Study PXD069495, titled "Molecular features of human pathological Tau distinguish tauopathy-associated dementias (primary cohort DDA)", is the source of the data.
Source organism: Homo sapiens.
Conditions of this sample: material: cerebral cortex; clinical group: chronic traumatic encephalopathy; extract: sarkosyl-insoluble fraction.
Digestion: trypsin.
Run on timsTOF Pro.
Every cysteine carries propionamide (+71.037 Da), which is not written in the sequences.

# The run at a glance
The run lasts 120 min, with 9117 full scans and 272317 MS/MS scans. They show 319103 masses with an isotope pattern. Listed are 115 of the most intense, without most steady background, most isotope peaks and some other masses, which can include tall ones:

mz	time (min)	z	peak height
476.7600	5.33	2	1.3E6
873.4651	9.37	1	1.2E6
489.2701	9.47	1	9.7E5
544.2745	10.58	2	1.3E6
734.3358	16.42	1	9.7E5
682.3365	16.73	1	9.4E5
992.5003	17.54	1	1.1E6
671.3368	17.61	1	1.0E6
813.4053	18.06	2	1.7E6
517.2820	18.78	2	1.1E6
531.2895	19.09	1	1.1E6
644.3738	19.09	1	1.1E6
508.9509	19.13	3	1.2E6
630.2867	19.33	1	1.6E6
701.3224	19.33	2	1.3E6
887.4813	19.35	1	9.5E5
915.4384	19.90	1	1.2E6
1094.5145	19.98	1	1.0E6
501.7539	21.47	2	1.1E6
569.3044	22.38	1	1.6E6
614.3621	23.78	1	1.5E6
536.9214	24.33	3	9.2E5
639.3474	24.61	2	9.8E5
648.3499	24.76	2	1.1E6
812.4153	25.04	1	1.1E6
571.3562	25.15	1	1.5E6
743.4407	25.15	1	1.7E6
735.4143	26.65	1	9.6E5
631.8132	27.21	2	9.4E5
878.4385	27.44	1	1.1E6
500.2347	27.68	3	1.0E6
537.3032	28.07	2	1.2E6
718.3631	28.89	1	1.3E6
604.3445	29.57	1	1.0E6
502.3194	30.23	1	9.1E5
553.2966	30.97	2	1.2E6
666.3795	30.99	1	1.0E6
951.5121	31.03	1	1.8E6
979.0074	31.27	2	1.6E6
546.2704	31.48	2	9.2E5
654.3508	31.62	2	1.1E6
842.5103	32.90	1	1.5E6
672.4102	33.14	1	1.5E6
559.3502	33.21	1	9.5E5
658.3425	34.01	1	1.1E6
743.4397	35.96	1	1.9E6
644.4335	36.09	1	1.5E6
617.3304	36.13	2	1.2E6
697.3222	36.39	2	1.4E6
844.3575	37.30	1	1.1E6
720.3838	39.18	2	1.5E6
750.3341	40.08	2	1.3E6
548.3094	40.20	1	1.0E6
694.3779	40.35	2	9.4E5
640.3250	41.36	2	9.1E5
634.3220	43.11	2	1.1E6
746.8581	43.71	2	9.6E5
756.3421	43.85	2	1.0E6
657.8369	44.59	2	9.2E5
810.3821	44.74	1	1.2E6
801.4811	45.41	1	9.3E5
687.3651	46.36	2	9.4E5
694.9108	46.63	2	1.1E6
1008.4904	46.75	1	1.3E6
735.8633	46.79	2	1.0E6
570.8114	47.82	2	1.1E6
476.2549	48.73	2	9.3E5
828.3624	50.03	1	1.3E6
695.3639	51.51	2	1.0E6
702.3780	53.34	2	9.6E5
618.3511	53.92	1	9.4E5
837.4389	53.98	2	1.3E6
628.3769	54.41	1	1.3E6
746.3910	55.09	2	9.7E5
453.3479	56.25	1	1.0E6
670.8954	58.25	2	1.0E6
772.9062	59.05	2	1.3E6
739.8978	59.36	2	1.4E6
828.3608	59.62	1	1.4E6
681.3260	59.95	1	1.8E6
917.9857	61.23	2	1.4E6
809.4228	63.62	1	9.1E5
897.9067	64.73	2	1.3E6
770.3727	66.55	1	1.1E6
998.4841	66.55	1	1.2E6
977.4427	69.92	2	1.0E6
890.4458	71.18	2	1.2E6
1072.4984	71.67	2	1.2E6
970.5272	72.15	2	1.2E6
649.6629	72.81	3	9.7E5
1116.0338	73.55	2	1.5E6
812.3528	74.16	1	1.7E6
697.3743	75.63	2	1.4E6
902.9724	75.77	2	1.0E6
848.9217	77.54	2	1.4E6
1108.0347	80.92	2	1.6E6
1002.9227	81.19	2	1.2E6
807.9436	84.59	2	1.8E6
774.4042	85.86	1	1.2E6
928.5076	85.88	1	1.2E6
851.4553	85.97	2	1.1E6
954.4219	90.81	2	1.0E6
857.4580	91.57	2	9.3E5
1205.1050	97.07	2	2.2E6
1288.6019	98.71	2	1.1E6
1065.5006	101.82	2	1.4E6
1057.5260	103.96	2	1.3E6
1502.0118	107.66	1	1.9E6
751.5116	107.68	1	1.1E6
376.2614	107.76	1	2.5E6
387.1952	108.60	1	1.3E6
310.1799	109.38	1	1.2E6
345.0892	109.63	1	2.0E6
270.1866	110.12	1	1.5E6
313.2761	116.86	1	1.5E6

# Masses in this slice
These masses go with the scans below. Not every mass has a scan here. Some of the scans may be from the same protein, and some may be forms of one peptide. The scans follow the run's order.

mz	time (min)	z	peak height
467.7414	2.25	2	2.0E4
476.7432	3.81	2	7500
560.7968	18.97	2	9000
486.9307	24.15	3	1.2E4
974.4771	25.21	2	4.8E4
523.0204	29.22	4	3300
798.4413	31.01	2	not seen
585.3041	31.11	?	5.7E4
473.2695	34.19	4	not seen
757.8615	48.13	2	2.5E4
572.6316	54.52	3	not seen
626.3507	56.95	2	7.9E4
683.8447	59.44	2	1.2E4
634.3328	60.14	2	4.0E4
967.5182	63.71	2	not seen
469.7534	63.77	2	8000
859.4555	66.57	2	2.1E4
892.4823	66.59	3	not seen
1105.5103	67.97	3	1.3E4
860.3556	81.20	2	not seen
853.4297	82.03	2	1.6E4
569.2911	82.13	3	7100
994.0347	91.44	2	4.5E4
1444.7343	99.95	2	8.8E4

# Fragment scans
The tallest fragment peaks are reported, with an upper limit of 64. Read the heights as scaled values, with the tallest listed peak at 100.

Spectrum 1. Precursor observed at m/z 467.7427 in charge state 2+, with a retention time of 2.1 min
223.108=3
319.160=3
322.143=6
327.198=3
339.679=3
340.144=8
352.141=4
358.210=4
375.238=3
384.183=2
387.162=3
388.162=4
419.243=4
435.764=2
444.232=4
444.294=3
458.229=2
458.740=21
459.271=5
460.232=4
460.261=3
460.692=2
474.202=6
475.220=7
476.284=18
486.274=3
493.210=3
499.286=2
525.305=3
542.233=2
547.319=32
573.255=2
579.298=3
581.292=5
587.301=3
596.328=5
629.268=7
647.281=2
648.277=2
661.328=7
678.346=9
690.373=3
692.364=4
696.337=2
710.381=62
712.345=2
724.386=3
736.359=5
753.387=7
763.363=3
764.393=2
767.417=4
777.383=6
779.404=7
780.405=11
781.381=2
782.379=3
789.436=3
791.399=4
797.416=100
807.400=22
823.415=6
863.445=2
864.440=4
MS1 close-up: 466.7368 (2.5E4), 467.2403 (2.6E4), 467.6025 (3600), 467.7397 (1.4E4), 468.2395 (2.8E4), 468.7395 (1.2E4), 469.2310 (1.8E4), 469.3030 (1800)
Annotated peaks:
- y7, 797.416
- y6, 710.381
- y5, 547.319
- precursor-H2O++, 458.740
- y4, 476.284
- b6-H2O, 629.268
- y7-H2O, 779.404
- y3-NH3, 358.210
- y6-H2O, 692.364
- b3, 388.162
- y3, 375.238
- b5-H2O, 542.233
- b6, 647.281
Assignment: HSYATSIR (firm)

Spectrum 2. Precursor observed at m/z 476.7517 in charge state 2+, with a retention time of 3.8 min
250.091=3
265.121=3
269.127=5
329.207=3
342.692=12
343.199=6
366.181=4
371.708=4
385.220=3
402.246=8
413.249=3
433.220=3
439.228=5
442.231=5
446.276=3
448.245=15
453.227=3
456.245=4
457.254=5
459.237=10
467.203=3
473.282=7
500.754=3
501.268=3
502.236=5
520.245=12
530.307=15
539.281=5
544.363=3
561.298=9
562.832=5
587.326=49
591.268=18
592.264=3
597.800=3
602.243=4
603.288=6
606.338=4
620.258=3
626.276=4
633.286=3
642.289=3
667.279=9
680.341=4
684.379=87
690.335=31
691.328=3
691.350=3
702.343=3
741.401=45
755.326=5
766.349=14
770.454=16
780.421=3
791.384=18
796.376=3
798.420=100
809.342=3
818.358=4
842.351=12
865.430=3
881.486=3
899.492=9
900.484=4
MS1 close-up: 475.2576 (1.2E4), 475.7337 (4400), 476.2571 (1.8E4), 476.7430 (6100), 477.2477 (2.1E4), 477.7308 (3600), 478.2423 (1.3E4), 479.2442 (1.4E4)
Annotated peaks:
- y10, 798.420
- y8, 684.379
- y7, 587.326
- y9, 741.401
- y11++, 448.245
- y6, 530.307
- y8++, 342.692
- y4, 402.246
- y5, 473.282
- internal PGGAGV, 439.228
- b4, 269.127
- b5, 366.181
- y4-NH3, 385.220
Assignment: GPGGPGGAGVAR (firm)

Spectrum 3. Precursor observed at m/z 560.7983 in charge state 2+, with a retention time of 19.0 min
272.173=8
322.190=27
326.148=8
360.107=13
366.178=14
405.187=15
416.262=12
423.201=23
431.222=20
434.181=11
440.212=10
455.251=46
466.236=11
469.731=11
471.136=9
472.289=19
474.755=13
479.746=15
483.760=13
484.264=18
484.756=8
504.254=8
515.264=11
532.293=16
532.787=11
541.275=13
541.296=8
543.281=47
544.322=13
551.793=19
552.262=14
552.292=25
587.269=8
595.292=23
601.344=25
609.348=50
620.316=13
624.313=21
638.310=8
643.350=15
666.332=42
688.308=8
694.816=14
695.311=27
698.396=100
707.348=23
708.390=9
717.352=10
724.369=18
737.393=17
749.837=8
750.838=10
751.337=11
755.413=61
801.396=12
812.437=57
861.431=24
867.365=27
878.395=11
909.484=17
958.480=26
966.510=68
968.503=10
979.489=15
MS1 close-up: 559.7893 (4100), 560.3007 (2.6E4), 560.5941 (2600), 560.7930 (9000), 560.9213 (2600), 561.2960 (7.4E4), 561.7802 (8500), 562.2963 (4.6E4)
Compared with scan 2, the neutral mass is about 168.09 Da heavier. Shifted by that mass, divided by the ion's charge: scan 2's y6 to 698.396 (y8 here), y7 to 755.413 (y9 here), y9 to 909.484 (y11 here), y10 to 966.510 (y12 here), y11++ to 532.293 (y13++ here).
Annotated peaks:
- y8, 698.396
- y12, 966.510
- y9, 755.413
- y10, 812.437
- y11++, 455.251
- y7, 601.344
- precursor-NH3++, 552.292
- b12, 861.431
- b6, 423.201
- precursor-H2O++, 551.793
- y11, 909.484
- y13++, 532.293
- b6-H2O, 405.187
- b5, 366.178
- y12++, 483.760
- y6, 544.322
- y4, 416.262
Assignment: GPGPGGPGGAGVAR[+14.0157] (good)

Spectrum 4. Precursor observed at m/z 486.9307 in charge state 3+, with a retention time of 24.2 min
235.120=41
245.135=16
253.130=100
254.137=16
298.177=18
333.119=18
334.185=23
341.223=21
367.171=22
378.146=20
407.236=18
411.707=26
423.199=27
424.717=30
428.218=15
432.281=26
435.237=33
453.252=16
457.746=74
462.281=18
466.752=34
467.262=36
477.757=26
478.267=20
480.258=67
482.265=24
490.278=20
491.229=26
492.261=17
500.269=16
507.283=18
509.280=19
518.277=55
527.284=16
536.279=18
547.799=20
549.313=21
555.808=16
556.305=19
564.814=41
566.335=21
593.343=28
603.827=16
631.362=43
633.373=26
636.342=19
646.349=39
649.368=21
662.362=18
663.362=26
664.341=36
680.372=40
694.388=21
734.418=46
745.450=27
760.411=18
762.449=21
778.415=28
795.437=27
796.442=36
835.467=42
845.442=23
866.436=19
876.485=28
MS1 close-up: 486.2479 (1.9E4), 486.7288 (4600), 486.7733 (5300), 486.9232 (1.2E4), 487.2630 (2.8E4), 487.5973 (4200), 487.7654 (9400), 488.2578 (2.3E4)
Annotated peaks: no assignments
Assignment: not identified

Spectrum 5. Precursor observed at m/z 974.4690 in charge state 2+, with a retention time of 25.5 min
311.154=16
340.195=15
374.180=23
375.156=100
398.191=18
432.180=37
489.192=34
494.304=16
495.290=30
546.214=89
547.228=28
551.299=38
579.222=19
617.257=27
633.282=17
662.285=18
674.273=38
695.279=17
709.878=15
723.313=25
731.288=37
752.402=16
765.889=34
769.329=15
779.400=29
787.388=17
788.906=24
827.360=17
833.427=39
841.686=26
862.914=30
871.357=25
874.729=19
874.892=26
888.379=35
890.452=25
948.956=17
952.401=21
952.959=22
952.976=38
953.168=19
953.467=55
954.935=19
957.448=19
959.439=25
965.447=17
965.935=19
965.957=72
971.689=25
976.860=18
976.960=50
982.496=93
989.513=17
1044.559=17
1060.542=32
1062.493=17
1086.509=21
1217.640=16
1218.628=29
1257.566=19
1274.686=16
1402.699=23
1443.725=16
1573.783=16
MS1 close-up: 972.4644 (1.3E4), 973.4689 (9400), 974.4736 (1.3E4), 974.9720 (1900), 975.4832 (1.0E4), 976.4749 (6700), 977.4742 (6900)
Annotated peaks:
- y4, 375.156
- y7, 546.214
- precursor-NH3++, 965.957
- b11, 833.427
- b7, 551.299
- y9, 674.273
- y10, 731.288
- y5, 432.180
- y11, 888.379
- y6, 489.192
- b14, 1060.542
- y8, 617.257
- b12, 890.452
- y11-NH3, 871.357
- b18, 1402.699
- precursor-H2O++, 965.447
- b21++, 787.388
- b13, 989.513
- b21, 1573.783
- b15, 1217.640
- b4, 340.195
Assignment: KGPGPGGPGGAGVAR[+0.9840]GGAGGGPSGD (good)

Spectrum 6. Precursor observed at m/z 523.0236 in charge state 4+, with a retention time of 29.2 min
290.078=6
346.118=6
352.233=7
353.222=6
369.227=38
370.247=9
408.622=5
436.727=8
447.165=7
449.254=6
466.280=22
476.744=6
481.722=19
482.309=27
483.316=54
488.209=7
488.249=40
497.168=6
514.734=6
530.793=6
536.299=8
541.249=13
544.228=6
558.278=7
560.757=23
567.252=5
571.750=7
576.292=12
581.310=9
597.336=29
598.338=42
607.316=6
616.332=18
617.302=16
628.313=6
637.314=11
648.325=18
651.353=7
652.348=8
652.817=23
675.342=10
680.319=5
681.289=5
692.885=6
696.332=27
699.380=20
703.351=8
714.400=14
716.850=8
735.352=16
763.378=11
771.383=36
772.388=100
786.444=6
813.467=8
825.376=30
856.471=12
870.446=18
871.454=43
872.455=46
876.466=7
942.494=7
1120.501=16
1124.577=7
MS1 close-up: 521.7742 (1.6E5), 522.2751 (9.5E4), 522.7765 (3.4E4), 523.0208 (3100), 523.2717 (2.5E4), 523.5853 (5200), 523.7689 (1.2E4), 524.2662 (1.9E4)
Annotated peaks:
- y6, 825.376
- y5, 696.332
- y11++, 652.817
- y9++, 560.757
- y3, 466.280
- y7++, 481.722
- y10++, 617.302
- y9, 1120.501
- b6, 714.400
- b8, 856.471
- y4, 581.310
- b3, 370.247
- y13++, 716.850
- b3-H2O, 352.233
- internal HEDD, 497.168
- y3-NH3, 449.254
- b3-NH3, 353.222
Assignment: KQLLCGAAIGTHEDDKYR (firm)
Apparently also in the isolation window: TAVCDIPPR/2 at m/z 521.77, with y3 369.227, y4 482.309, y5 597.336, y6 771.383

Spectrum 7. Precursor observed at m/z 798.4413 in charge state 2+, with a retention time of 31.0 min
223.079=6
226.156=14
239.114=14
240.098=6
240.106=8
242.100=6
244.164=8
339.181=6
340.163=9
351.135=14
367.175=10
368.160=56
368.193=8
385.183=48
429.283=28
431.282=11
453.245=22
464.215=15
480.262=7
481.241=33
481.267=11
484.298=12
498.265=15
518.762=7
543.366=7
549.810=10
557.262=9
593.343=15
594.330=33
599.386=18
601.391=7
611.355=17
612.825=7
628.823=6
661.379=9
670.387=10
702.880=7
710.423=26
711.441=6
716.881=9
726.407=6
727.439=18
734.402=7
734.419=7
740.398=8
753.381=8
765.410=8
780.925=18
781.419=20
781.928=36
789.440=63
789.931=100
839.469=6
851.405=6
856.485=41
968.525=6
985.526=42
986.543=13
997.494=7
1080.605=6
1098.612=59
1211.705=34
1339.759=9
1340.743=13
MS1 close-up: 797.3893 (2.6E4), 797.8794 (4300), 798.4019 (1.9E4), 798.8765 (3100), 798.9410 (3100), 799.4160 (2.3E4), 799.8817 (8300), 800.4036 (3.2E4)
Annotated peaks:
- precursor-NH3++, 789.931
- precursor-H2O++, 789.440
- y10, 1098.612
- b3-NH3, 368.160
- b3, 385.183
- y9, 985.526
- y8, 856.485
- y11, 1211.705
- b4-NH3, 481.241
- b5-NH3, 594.330
- y4, 429.283
- y7-NH3, 710.423
- y6, 599.386
- y7, 727.439
- b5, 611.355
- b4, 498.265
- b5-H2O, 593.343
- b2-H2O, 239.114
- y2-H2O, 226.156
- y12++, 670.387
- y10++, 549.810
- b3-H2O, 367.175
- b13-NH3++, 716.881
- y12-H2O++, 661.379
- y12, 1339.759
- b6, 740.398
- y2, 244.164
- y13++, 734.419
- b8, 997.494
- b4-H2O, 480.262
- y10-H2O, 1080.605
- b2-NH3, 240.098
- y8-NH3, 839.469
Assignment: QQQILEEQGLGKPK (firm)

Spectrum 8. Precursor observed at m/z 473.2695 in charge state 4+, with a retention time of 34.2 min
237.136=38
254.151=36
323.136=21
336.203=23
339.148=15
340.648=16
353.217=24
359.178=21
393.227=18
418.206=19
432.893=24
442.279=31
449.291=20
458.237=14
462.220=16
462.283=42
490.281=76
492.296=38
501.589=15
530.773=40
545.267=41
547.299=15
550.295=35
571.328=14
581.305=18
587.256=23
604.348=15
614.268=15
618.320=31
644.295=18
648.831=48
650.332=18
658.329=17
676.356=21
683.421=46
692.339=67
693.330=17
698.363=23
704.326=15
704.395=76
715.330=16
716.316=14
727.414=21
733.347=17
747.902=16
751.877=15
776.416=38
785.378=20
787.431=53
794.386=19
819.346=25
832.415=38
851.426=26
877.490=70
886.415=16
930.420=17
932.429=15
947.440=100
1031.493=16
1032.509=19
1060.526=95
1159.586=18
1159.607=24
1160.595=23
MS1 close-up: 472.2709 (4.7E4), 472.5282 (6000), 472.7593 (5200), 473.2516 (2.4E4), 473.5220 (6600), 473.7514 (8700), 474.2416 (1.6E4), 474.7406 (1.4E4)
Annotated peaks:
- y8, 947.440
- y9, 1060.526
- internal PGVVH, 490.281
- y11++, 648.831
- y9++, 530.773
- y14++, 776.416
- y7, 832.415
- internal PGV, 254.151
- y15+++, 550.295
- y5, 618.320
- y11+++, 432.893
- internal PGVV, 353.217
- internal VVH, 336.203
- y10 M+1, 1160.595
- y12++, 698.363
- internal GVVH, 393.227
- y10, 1159.586
- y6, 733.347
- y8-NH3, 930.420
- y4, 462.220
- y6-H2O, 715.330
- y13++, 747.902
- y6-NH3, 716.316
Assignment: LKPGVVHVIDVDRGEEK (firm)

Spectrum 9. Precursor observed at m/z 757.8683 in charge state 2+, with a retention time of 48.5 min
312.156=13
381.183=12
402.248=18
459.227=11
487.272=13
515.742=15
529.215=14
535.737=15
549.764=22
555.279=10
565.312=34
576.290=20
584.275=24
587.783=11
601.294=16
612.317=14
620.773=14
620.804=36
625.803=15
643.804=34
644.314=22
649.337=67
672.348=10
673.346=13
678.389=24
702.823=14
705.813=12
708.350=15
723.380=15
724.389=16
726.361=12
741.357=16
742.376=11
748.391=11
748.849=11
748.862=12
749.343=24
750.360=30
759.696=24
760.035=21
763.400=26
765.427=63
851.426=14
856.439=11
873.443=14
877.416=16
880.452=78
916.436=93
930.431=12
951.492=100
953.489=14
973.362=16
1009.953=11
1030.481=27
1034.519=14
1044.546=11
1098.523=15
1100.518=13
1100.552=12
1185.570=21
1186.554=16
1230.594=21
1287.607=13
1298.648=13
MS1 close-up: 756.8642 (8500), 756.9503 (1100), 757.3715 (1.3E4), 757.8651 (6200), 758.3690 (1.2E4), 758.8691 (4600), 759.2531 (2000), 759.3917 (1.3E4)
Annotated peaks:
- y8, 951.492
- y7, 880.452
- y6, 765.427
- y4, 565.312
- y11++, 643.804
- y5, 678.389
- y10-H2O++, 584.275
- precursor-NH3++, 749.343
- y9++, 549.764
- y10, 1185.570
- y3, 402.248
- y9, 1098.523
- b3-H2O, 312.156
- precursor-H2O++, 748.862
- y6-NH3, 748.391
Assignment: EVTSM[+15.9949]ADSLYNIR (firm)

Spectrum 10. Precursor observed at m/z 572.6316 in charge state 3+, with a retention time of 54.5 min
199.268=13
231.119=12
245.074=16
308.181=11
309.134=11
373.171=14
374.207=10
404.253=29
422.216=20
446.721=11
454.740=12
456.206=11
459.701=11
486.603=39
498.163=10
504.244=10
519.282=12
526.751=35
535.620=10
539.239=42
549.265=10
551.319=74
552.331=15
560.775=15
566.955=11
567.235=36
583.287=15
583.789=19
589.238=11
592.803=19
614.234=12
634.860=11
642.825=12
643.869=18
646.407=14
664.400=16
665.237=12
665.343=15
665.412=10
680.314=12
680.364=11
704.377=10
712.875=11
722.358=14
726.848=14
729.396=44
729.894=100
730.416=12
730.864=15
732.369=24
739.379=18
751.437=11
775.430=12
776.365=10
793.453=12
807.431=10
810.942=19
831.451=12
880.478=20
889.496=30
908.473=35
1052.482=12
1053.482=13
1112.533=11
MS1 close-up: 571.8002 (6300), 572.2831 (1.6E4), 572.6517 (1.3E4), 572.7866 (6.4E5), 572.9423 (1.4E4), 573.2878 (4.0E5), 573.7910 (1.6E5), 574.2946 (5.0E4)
Annotated peaks:
- y5, 551.319
- y14++, 729.396
- a6, 539.239
- b6, 567.235
- b10++, 526.751
- y8, 908.473
- y4, 404.253
- b11++ M+1, 583.789
- y11++, 643.869
- y6, 664.400
- b11++, 583.287
- b14-H2O++, 726.848
- internal KDE, 373.171
- b10 M+1, 1053.482
- b10, 1052.482
- b7, 680.314
- y7-H2O, 775.430
- y8++, 454.740
- y7, 793.453
- internal GGGH, 309.134
- y11-H2O++, 634.860
- precursor-NH3+++, 566.955
- y15+++, 535.620
Assignment: [-18.0106]-EFGGGHIKDELFGTVK (fair)

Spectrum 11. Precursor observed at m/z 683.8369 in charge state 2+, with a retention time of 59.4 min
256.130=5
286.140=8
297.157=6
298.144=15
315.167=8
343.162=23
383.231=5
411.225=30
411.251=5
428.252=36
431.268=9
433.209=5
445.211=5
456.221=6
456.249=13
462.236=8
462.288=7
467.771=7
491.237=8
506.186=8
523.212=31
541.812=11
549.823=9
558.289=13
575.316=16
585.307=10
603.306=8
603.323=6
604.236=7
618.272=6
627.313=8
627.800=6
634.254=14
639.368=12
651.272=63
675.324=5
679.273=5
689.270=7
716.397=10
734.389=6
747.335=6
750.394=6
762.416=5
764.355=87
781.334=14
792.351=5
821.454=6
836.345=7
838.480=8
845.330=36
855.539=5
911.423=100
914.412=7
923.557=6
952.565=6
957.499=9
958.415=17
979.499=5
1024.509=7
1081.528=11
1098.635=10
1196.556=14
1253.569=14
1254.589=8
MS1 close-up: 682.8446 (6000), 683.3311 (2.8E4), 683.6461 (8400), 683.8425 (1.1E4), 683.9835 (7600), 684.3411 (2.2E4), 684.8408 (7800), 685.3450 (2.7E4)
Annotated peaks:
- y6, 911.423
- y5, 764.355
- y4, 651.272
- a5, 428.252
- y3, 523.212
- b4, 343.162
- y9, 1196.556
- y10, 1253.569
- b5, 456.249
- y8, 1081.528
- b7, 716.397
- b6-H2O, 585.307
- internal GLFL, 431.268
- b3, 286.140
- y3-NH3, 506.186
- a4, 315.167
- y7, 1024.509
- y5-NH3, 747.335
- precursor-NH3++, 675.324
- internal DGLF, 433.209
Assignment: LGDGLFLQCCR (firm)

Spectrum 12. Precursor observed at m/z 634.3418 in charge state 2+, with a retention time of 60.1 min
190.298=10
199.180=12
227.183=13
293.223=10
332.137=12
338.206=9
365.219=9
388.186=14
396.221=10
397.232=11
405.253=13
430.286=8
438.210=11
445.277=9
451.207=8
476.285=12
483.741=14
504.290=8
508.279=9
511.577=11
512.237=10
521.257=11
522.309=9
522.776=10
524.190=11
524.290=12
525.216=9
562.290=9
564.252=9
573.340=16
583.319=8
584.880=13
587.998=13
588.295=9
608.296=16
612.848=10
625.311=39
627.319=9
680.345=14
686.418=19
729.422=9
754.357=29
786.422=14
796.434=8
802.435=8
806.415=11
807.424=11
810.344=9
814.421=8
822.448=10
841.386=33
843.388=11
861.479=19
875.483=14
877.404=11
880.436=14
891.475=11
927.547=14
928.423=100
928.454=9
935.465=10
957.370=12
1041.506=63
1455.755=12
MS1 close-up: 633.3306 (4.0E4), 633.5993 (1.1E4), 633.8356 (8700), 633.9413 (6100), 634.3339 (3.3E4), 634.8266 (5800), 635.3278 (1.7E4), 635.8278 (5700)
Annotated peaks:
- y7, 928.423
- y8, 1041.506
- y4, 625.311
- y6, 841.386
- y5, 754.357
- a2, 199.180
- y2-NH3, 332.137
- y8++, 521.257
Assignment: LLLSSELYCR (firm)

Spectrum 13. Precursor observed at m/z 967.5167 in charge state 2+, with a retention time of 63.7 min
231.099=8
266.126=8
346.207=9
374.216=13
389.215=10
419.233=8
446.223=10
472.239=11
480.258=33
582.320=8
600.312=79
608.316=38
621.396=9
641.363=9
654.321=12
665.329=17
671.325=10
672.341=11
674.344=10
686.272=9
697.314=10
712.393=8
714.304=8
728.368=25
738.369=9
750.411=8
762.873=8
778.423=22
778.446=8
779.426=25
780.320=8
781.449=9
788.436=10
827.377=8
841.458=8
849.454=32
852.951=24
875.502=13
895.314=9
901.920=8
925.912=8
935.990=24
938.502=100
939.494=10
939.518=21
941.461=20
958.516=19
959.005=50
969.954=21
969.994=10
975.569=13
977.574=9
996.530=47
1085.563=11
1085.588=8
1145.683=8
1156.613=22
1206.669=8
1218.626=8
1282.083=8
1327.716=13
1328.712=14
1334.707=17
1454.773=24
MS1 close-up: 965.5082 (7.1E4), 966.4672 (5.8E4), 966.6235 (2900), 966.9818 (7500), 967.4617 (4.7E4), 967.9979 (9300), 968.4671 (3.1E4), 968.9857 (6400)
Annotated peaks:
- y8, 938.502
- y5, 600.312
- precursor-NH3++, 959.005
- b9, 996.530
- b5, 608.316
- b4, 480.258
- b8, 849.454
- y6, 728.368
- y13, 1454.773
- y10, 1156.613
- b7, 778.423
- precursor-H2O++, 958.516
- b12, 1334.707
- b6, 665.329
- y3, 374.216
- y9, 1085.563
- b2, 266.126
- b11, 1206.669
- y7, 841.458
Assignment: HQTLQGLAFPLQPEAQR (firm)

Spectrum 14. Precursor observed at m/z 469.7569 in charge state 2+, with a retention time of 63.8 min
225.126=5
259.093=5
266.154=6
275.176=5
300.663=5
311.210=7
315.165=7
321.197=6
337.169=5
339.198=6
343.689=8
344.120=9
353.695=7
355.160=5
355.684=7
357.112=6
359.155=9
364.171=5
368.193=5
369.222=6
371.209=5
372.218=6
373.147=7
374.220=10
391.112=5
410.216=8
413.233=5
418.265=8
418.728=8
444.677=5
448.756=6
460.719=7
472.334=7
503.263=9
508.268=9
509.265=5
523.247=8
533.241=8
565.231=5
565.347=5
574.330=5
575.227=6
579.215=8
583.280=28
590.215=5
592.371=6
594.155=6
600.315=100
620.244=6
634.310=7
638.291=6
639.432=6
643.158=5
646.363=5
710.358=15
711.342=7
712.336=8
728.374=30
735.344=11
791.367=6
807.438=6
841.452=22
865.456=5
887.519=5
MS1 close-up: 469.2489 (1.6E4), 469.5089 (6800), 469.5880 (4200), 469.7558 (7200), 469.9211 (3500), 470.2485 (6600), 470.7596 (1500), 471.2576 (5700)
Compared with scan 13, this peptide measures about 995.52 Da lighter. Shared peaks include scan 13's y3, y5, y6 and y7.
Annotated peaks:
- y5, 600.315
- y6, 728.374
- y5-NH3, 583.280
- y7, 841.452
- y6-H2O, 710.358
- y3, 374.220
- y4, 503.263
- y6-H2O++, 355.684
- y6-NH3, 711.342
- a3, 311.210
- b3, 339.198
- b3-H2O, 321.197
- y5++, 300.663
Assignment: PLQPEAQR (firm)

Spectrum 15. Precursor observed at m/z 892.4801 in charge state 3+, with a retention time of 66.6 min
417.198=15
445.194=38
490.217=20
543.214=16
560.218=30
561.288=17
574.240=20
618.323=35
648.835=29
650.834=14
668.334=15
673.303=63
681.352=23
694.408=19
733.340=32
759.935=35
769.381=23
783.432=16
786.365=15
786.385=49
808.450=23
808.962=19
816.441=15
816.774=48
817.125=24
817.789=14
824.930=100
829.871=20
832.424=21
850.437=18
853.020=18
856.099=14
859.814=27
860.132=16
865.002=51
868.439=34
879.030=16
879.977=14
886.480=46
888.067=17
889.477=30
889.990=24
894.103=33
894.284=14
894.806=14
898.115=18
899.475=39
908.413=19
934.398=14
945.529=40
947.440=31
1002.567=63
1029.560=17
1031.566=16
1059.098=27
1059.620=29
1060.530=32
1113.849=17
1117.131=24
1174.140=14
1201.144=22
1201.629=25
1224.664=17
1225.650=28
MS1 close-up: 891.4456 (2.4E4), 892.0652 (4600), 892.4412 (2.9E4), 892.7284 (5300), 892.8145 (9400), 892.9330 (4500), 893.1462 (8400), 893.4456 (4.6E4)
Compared with scan 8, this peptide measures about 785.37 Da heavier. Shared peaks include scan 8's y5, y6, y7, y8, y9 and y11++.
Annotated peaks:
- y15++, 824.930
- b6, 673.303
- b16++, 865.002
- b7, 786.385
- precursor-H2O+++, 886.480
- y17++, 945.529
- b8, 899.475
- b4, 445.194
- y5, 618.323
- y6, 733.340
- y9, 1060.530
- y8, 947.440
- b5, 560.218
- y11++, 648.835
- b15++, 808.450
- y7, 832.424
- b19++, 1029.560
- a4, 417.198
- y22+++, 816.441
- y16-H2O++, 879.977
Assignment: VETDDLILKPGVVHVIDVDRGEEK (firm)

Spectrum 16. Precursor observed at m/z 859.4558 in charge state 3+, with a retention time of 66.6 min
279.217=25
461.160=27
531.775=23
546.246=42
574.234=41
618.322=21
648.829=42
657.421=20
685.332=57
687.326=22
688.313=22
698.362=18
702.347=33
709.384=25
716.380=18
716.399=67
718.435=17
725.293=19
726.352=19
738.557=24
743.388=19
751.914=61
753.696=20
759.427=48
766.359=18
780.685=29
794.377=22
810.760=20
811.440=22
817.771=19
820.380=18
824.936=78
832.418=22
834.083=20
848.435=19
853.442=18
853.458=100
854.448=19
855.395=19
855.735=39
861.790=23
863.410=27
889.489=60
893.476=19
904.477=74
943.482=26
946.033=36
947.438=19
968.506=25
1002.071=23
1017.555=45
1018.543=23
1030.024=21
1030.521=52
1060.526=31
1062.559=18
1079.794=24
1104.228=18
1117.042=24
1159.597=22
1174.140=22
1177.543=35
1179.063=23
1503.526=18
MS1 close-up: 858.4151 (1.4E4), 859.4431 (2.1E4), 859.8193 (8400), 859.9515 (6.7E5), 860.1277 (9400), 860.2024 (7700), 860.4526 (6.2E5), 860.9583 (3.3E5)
Against scan 15, the neutral mass is about 99.07 Da lighter. Recurring here: scan 15's y5, y7, y8, y9, y11++ and y15++. Moved by the same mass: scan 15's b6 to 574.234 (b5 here), b7 to 687.326 (b6 here).
Annotated peaks:
- precursor-H2O+++, 853.458
- y15++, 824.936
- y11++, 648.829
- b5, 574.234
- y9, 1060.526
- b4, 461.160
- b13++, 709.384
- y18++, 1002.071
- b6, 687.326
- y7, 832.418
- y10, 1159.597
- y5, 618.322
- y8, 947.438
- y12++, 698.362
Assignment: ETDDLILKPGVVHVIDVDRGEEK (firm)

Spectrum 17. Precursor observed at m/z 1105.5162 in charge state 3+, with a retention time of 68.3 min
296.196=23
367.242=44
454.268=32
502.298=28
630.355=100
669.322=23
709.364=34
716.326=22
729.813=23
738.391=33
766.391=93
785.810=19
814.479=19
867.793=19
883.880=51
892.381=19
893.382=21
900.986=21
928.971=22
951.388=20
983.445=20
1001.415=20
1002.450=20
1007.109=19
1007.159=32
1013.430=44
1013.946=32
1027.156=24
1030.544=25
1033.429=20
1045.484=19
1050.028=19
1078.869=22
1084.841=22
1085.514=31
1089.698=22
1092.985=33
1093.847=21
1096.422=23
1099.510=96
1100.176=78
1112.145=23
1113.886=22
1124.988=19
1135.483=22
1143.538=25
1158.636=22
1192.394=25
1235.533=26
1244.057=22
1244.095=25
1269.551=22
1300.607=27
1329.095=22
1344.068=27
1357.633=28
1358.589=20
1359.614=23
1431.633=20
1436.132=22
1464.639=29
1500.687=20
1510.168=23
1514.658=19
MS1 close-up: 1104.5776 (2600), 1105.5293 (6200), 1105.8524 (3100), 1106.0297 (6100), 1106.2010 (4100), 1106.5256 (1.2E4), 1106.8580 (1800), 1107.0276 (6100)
Annotated peaks:
- y5, 630.355
- precursor-H2O+++, 1099.510
- y15++, 766.391
- b16-NH3++, 883.880
- b19++, 1013.430
- y13++, 709.364
- b28++, 1464.639
- y25++, 1357.633
- y4, 502.298
- y9, 1030.544
- b13++, 729.813
- y18++, 928.971
- b7, 716.326
- b20-NH3++, 1033.429
- b16++, 892.381
- y7, 814.479
Assignment: AVLAS[+27.9949]MDNENM[+15.9949]HTPDIGGQGTTSEAIQDVIR (speculative); else [+27.9949]-AVLASMDNENM[+15.9949]HTPDIGGQGTTSEAIQDVIR (speculative)

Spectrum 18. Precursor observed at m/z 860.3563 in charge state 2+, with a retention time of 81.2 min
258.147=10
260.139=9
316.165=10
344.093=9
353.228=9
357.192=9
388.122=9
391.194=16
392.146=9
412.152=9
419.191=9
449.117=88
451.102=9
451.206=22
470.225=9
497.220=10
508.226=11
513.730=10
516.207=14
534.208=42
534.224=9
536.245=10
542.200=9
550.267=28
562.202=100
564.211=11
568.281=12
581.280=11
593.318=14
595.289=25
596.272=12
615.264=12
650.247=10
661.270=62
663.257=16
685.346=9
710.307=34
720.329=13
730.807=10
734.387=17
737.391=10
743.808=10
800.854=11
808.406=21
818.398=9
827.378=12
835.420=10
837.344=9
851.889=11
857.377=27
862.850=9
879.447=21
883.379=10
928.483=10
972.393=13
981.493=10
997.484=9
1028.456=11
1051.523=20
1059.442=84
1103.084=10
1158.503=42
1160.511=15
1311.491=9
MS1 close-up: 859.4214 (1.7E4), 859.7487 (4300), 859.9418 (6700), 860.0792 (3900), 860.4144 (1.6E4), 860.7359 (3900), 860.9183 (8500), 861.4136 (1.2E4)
Annotated peaks:
- b4, 562.202
- b3, 449.117
- y9, 1059.442
- b5, 661.270
- a4, 534.208
- y10, 1158.503
- y6, 710.307
- y7, 857.377
- y5, 595.289
- y3, 391.194
- y8, 972.393
- b11-H2O, 1311.491
Assignment: [+27.9949]-MCDLVSDFDGFSER (good)

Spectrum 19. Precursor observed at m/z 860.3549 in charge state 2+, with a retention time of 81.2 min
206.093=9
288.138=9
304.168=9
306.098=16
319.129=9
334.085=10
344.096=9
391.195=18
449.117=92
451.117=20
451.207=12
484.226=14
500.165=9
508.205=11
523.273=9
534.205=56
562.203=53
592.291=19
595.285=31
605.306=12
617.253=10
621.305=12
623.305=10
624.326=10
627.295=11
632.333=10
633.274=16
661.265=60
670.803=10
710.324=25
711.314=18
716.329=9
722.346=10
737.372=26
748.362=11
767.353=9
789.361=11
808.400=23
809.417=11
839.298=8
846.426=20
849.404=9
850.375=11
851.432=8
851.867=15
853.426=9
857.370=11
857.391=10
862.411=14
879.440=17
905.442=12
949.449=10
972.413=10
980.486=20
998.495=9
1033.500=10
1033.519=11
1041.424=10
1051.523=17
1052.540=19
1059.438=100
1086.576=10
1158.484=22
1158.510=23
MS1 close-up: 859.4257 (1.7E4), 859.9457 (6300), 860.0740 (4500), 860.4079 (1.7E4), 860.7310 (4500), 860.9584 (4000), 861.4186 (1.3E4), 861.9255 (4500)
Same precursor as scan 18 and at about the same time. Recurring here: that scan's b4, b5, y3, y5, y7, y8, y9 and y10.
Annotated peaks:
- y9, 1059.438
- b3, 449.117
- b5, 661.265
- a4, 534.205
- b4, 562.203
- y5, 595.285
- y6, 710.324
- y10, 1158.510
- y3, 391.195
- a2, 306.098
- a5, 633.274
- y11-H2O++, 627.295
- y7, 857.370
- y8, 972.413
- b2, 334.085
- y9-H2O, 1041.424
Assignment: [+27.9949]-MCDLVSDFDGFSER (good)

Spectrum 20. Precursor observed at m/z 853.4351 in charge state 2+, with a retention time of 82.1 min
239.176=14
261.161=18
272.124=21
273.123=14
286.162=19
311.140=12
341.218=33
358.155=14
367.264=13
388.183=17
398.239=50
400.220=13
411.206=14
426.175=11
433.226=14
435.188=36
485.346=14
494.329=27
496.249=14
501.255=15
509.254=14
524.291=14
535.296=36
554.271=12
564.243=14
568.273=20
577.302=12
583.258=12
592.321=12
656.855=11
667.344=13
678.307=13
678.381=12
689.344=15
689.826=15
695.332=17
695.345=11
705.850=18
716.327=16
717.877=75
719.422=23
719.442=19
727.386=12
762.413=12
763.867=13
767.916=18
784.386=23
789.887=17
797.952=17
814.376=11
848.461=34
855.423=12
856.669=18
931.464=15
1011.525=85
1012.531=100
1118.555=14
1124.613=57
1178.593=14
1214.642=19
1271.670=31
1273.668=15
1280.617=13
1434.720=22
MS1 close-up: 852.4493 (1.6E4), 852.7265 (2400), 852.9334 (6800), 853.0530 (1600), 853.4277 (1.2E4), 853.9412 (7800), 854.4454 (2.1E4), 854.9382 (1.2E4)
Annotated peaks:
- y9 M+1, 1012.531
- y9, 1011.525
- y12++, 717.877
- y10, 1124.613
- y4, 398.239
- b4, 435.188
- y5, 535.296
- y8, 848.461
- y3, 341.218
- y11, 1271.670
- y7, 719.422
- y12, 1434.720
- b3, 272.124
- b5-H2O, 564.243
- a6, 667.344
- b6, 695.345
Assignment: DGVYFLYEALHGPPK (firm)

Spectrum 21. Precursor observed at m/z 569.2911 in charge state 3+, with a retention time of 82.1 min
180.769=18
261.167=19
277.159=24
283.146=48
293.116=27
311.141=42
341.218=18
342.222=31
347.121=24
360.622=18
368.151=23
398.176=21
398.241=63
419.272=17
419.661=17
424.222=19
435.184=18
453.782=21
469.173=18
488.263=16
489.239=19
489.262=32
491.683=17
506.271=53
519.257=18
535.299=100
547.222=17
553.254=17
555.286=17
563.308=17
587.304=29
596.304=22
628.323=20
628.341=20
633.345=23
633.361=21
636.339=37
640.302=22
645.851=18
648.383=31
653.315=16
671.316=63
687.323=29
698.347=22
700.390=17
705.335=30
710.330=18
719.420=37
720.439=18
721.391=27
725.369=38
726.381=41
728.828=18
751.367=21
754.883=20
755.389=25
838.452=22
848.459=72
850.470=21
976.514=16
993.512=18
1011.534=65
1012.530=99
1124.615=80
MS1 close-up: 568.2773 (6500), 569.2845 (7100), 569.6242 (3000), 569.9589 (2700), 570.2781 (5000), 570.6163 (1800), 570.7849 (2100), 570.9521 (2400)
Same neutral mass as scan 20, at another charge and at about the same time. The peaks in common include that scan's b4, y3, y4, y5, y7, y8, y9 and y10.
Annotated peaks:
- y5, 535.299
- y10, 1124.615
- y8, 848.459
- y9, 1011.534
- y4, 398.241
- y9++, 506.271
- y11++, 636.339
- y7, 719.420
- y6, 648.383
- internal YFL, 424.222
- y3, 341.218
- y9-H2O, 993.512
- b4, 435.184
Assignment: DGVYFLYEALHGPPK (firm)

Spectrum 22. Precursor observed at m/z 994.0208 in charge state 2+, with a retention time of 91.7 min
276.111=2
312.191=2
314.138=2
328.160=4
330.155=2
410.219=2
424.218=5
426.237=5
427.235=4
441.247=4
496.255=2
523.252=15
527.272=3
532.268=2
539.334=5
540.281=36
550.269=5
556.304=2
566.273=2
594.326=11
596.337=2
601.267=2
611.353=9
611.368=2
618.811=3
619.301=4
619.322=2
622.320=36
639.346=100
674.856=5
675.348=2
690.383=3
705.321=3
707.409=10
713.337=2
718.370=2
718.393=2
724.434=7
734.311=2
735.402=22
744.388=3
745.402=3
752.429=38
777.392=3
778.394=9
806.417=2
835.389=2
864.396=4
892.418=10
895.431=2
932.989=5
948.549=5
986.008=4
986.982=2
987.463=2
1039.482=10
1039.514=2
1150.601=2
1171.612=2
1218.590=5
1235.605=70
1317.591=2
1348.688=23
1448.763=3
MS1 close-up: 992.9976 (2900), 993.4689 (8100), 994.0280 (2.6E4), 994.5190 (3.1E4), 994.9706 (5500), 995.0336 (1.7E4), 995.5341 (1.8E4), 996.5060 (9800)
Annotated peaks: no assignments
Assignment: no confident match

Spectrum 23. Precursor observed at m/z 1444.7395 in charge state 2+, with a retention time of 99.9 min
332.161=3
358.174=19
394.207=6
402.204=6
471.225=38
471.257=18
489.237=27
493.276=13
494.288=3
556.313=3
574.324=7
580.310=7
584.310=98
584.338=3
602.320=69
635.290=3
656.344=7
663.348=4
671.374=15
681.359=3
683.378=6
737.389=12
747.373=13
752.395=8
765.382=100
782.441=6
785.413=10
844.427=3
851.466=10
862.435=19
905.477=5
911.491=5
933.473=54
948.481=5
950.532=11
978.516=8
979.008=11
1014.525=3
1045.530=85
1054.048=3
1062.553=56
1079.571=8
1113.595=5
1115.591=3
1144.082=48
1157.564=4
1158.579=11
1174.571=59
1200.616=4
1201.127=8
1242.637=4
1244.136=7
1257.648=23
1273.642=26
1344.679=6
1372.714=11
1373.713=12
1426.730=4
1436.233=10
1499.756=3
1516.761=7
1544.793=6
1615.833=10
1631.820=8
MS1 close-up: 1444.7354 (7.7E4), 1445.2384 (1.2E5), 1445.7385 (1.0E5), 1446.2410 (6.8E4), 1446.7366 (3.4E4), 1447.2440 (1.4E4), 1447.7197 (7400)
Annotated peaks:
- b10, 1174.571
- b20++, 1062.553
- b11, 1273.642
- precursor-NH3++, 1436.233
- y16, 1615.833
- y15, 1544.793
- b12, 1344.679
- y12-NH3, 1242.637
Assignment: EEQPEFSLTLVALDGGSPPRSGTVM[+15.9949]VR (tentative)

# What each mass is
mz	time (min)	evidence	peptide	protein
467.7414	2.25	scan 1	HSYATSIR	IDH3G
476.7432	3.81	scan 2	GPGGPGGAGVAR	NRGN
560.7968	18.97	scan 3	GPGPGGPGGAGVAR[+14.0157]	NRGN
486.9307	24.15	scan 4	no label	-
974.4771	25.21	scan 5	KGPGPGGPGGAGVAR[+0.9840]GGAGGGPSGD	NRGN
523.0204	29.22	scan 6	KQLLCGAAIGTHEDDKYR	IMPDH2
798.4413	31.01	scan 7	QQQILEEQGLGKPK	CAMSAP1
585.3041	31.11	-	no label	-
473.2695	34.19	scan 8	LKPGVVHVIDVDRGEEK	AQP4
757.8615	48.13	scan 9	EVTSM[+15.9949]ADSLYNIR	CAMSAP1
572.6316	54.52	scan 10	[-18.0106]-EFGGGHIKDELFGTVK (uncertain)	TWF2, if the peptide is right
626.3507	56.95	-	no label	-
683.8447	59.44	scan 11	LGDGLFLQCCR	IDH3G
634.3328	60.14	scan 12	LLLSSELYCR	CAMSAP1
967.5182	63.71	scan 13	HQTLQGLAFPLQPEAQR	TWF2
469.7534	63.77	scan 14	PLQPEAQR	TWF2
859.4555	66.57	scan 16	ETDDLILKPGVVHVIDVDRGEEK	AQP4
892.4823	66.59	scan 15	VETDDLILKPGVVHVIDVDRGEEK	AQP4
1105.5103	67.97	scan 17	AVLAS[+27.9949]MDNENM[+15.9949]HTPDIGGQGTTSEAIQDVIR (only a guess)	IDH3G, if the peptide is right
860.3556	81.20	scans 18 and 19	[+27.9949]-MCDLVSDFDGFSER	ADSS2
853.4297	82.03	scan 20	DGVYFLYEALHGPPK	ADSS2
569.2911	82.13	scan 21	DGVYFLYEALHGPPK	ADSS2
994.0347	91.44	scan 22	no label	-
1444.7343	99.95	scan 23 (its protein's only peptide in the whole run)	EEQPEFSLTLVALDGGSPPRSGTVM[+15.9949]VR (uncertain)	PCDHB4, if the peptide is right (rests on one peptide)

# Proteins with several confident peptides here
- Scans 1 and 11: 2 peptides of Isocitrate dehydrogenase [NAD] subunit gamma, mitochondrial (IDH3G, P51553). These scans cover residues 227-237 and 342-349 of its 393 residues. Scan 17 may belong here too.
- Scans 2, 3 and 5: 3 peptides of Neurogranin (NRGN, Q92686). These scans cover residues 54-78 of its 78 residues.
- Scans 7, 9 and 12: 3 peptides of Calmodulin-regulated spectrin-associated protein 1 (CAMSAP1, Q5T5Y3). These scans cover residues 81-90, 275-287 and 1349-1362 of its 1602 residues.
- Scans 8, 15 and 16: 3 peptides of Aquaporin-4 (AQP4, P55087). These scans cover residues 287-310 of its 323 residues.
- Scans 13 and 14: 2 peptides of Twinfilin-2 (TWF2, Q6IBS0). These scans cover residues 172-188 of its 349 residues. Scan 10 may belong here too.
- Scans 18, 19, 20 and 21: 2 peptides of Adenylosuccinate synthetase isozyme 2 (ADSS2, P30520). These scans cover residues 181-194 and 233-247 of its 456 residues.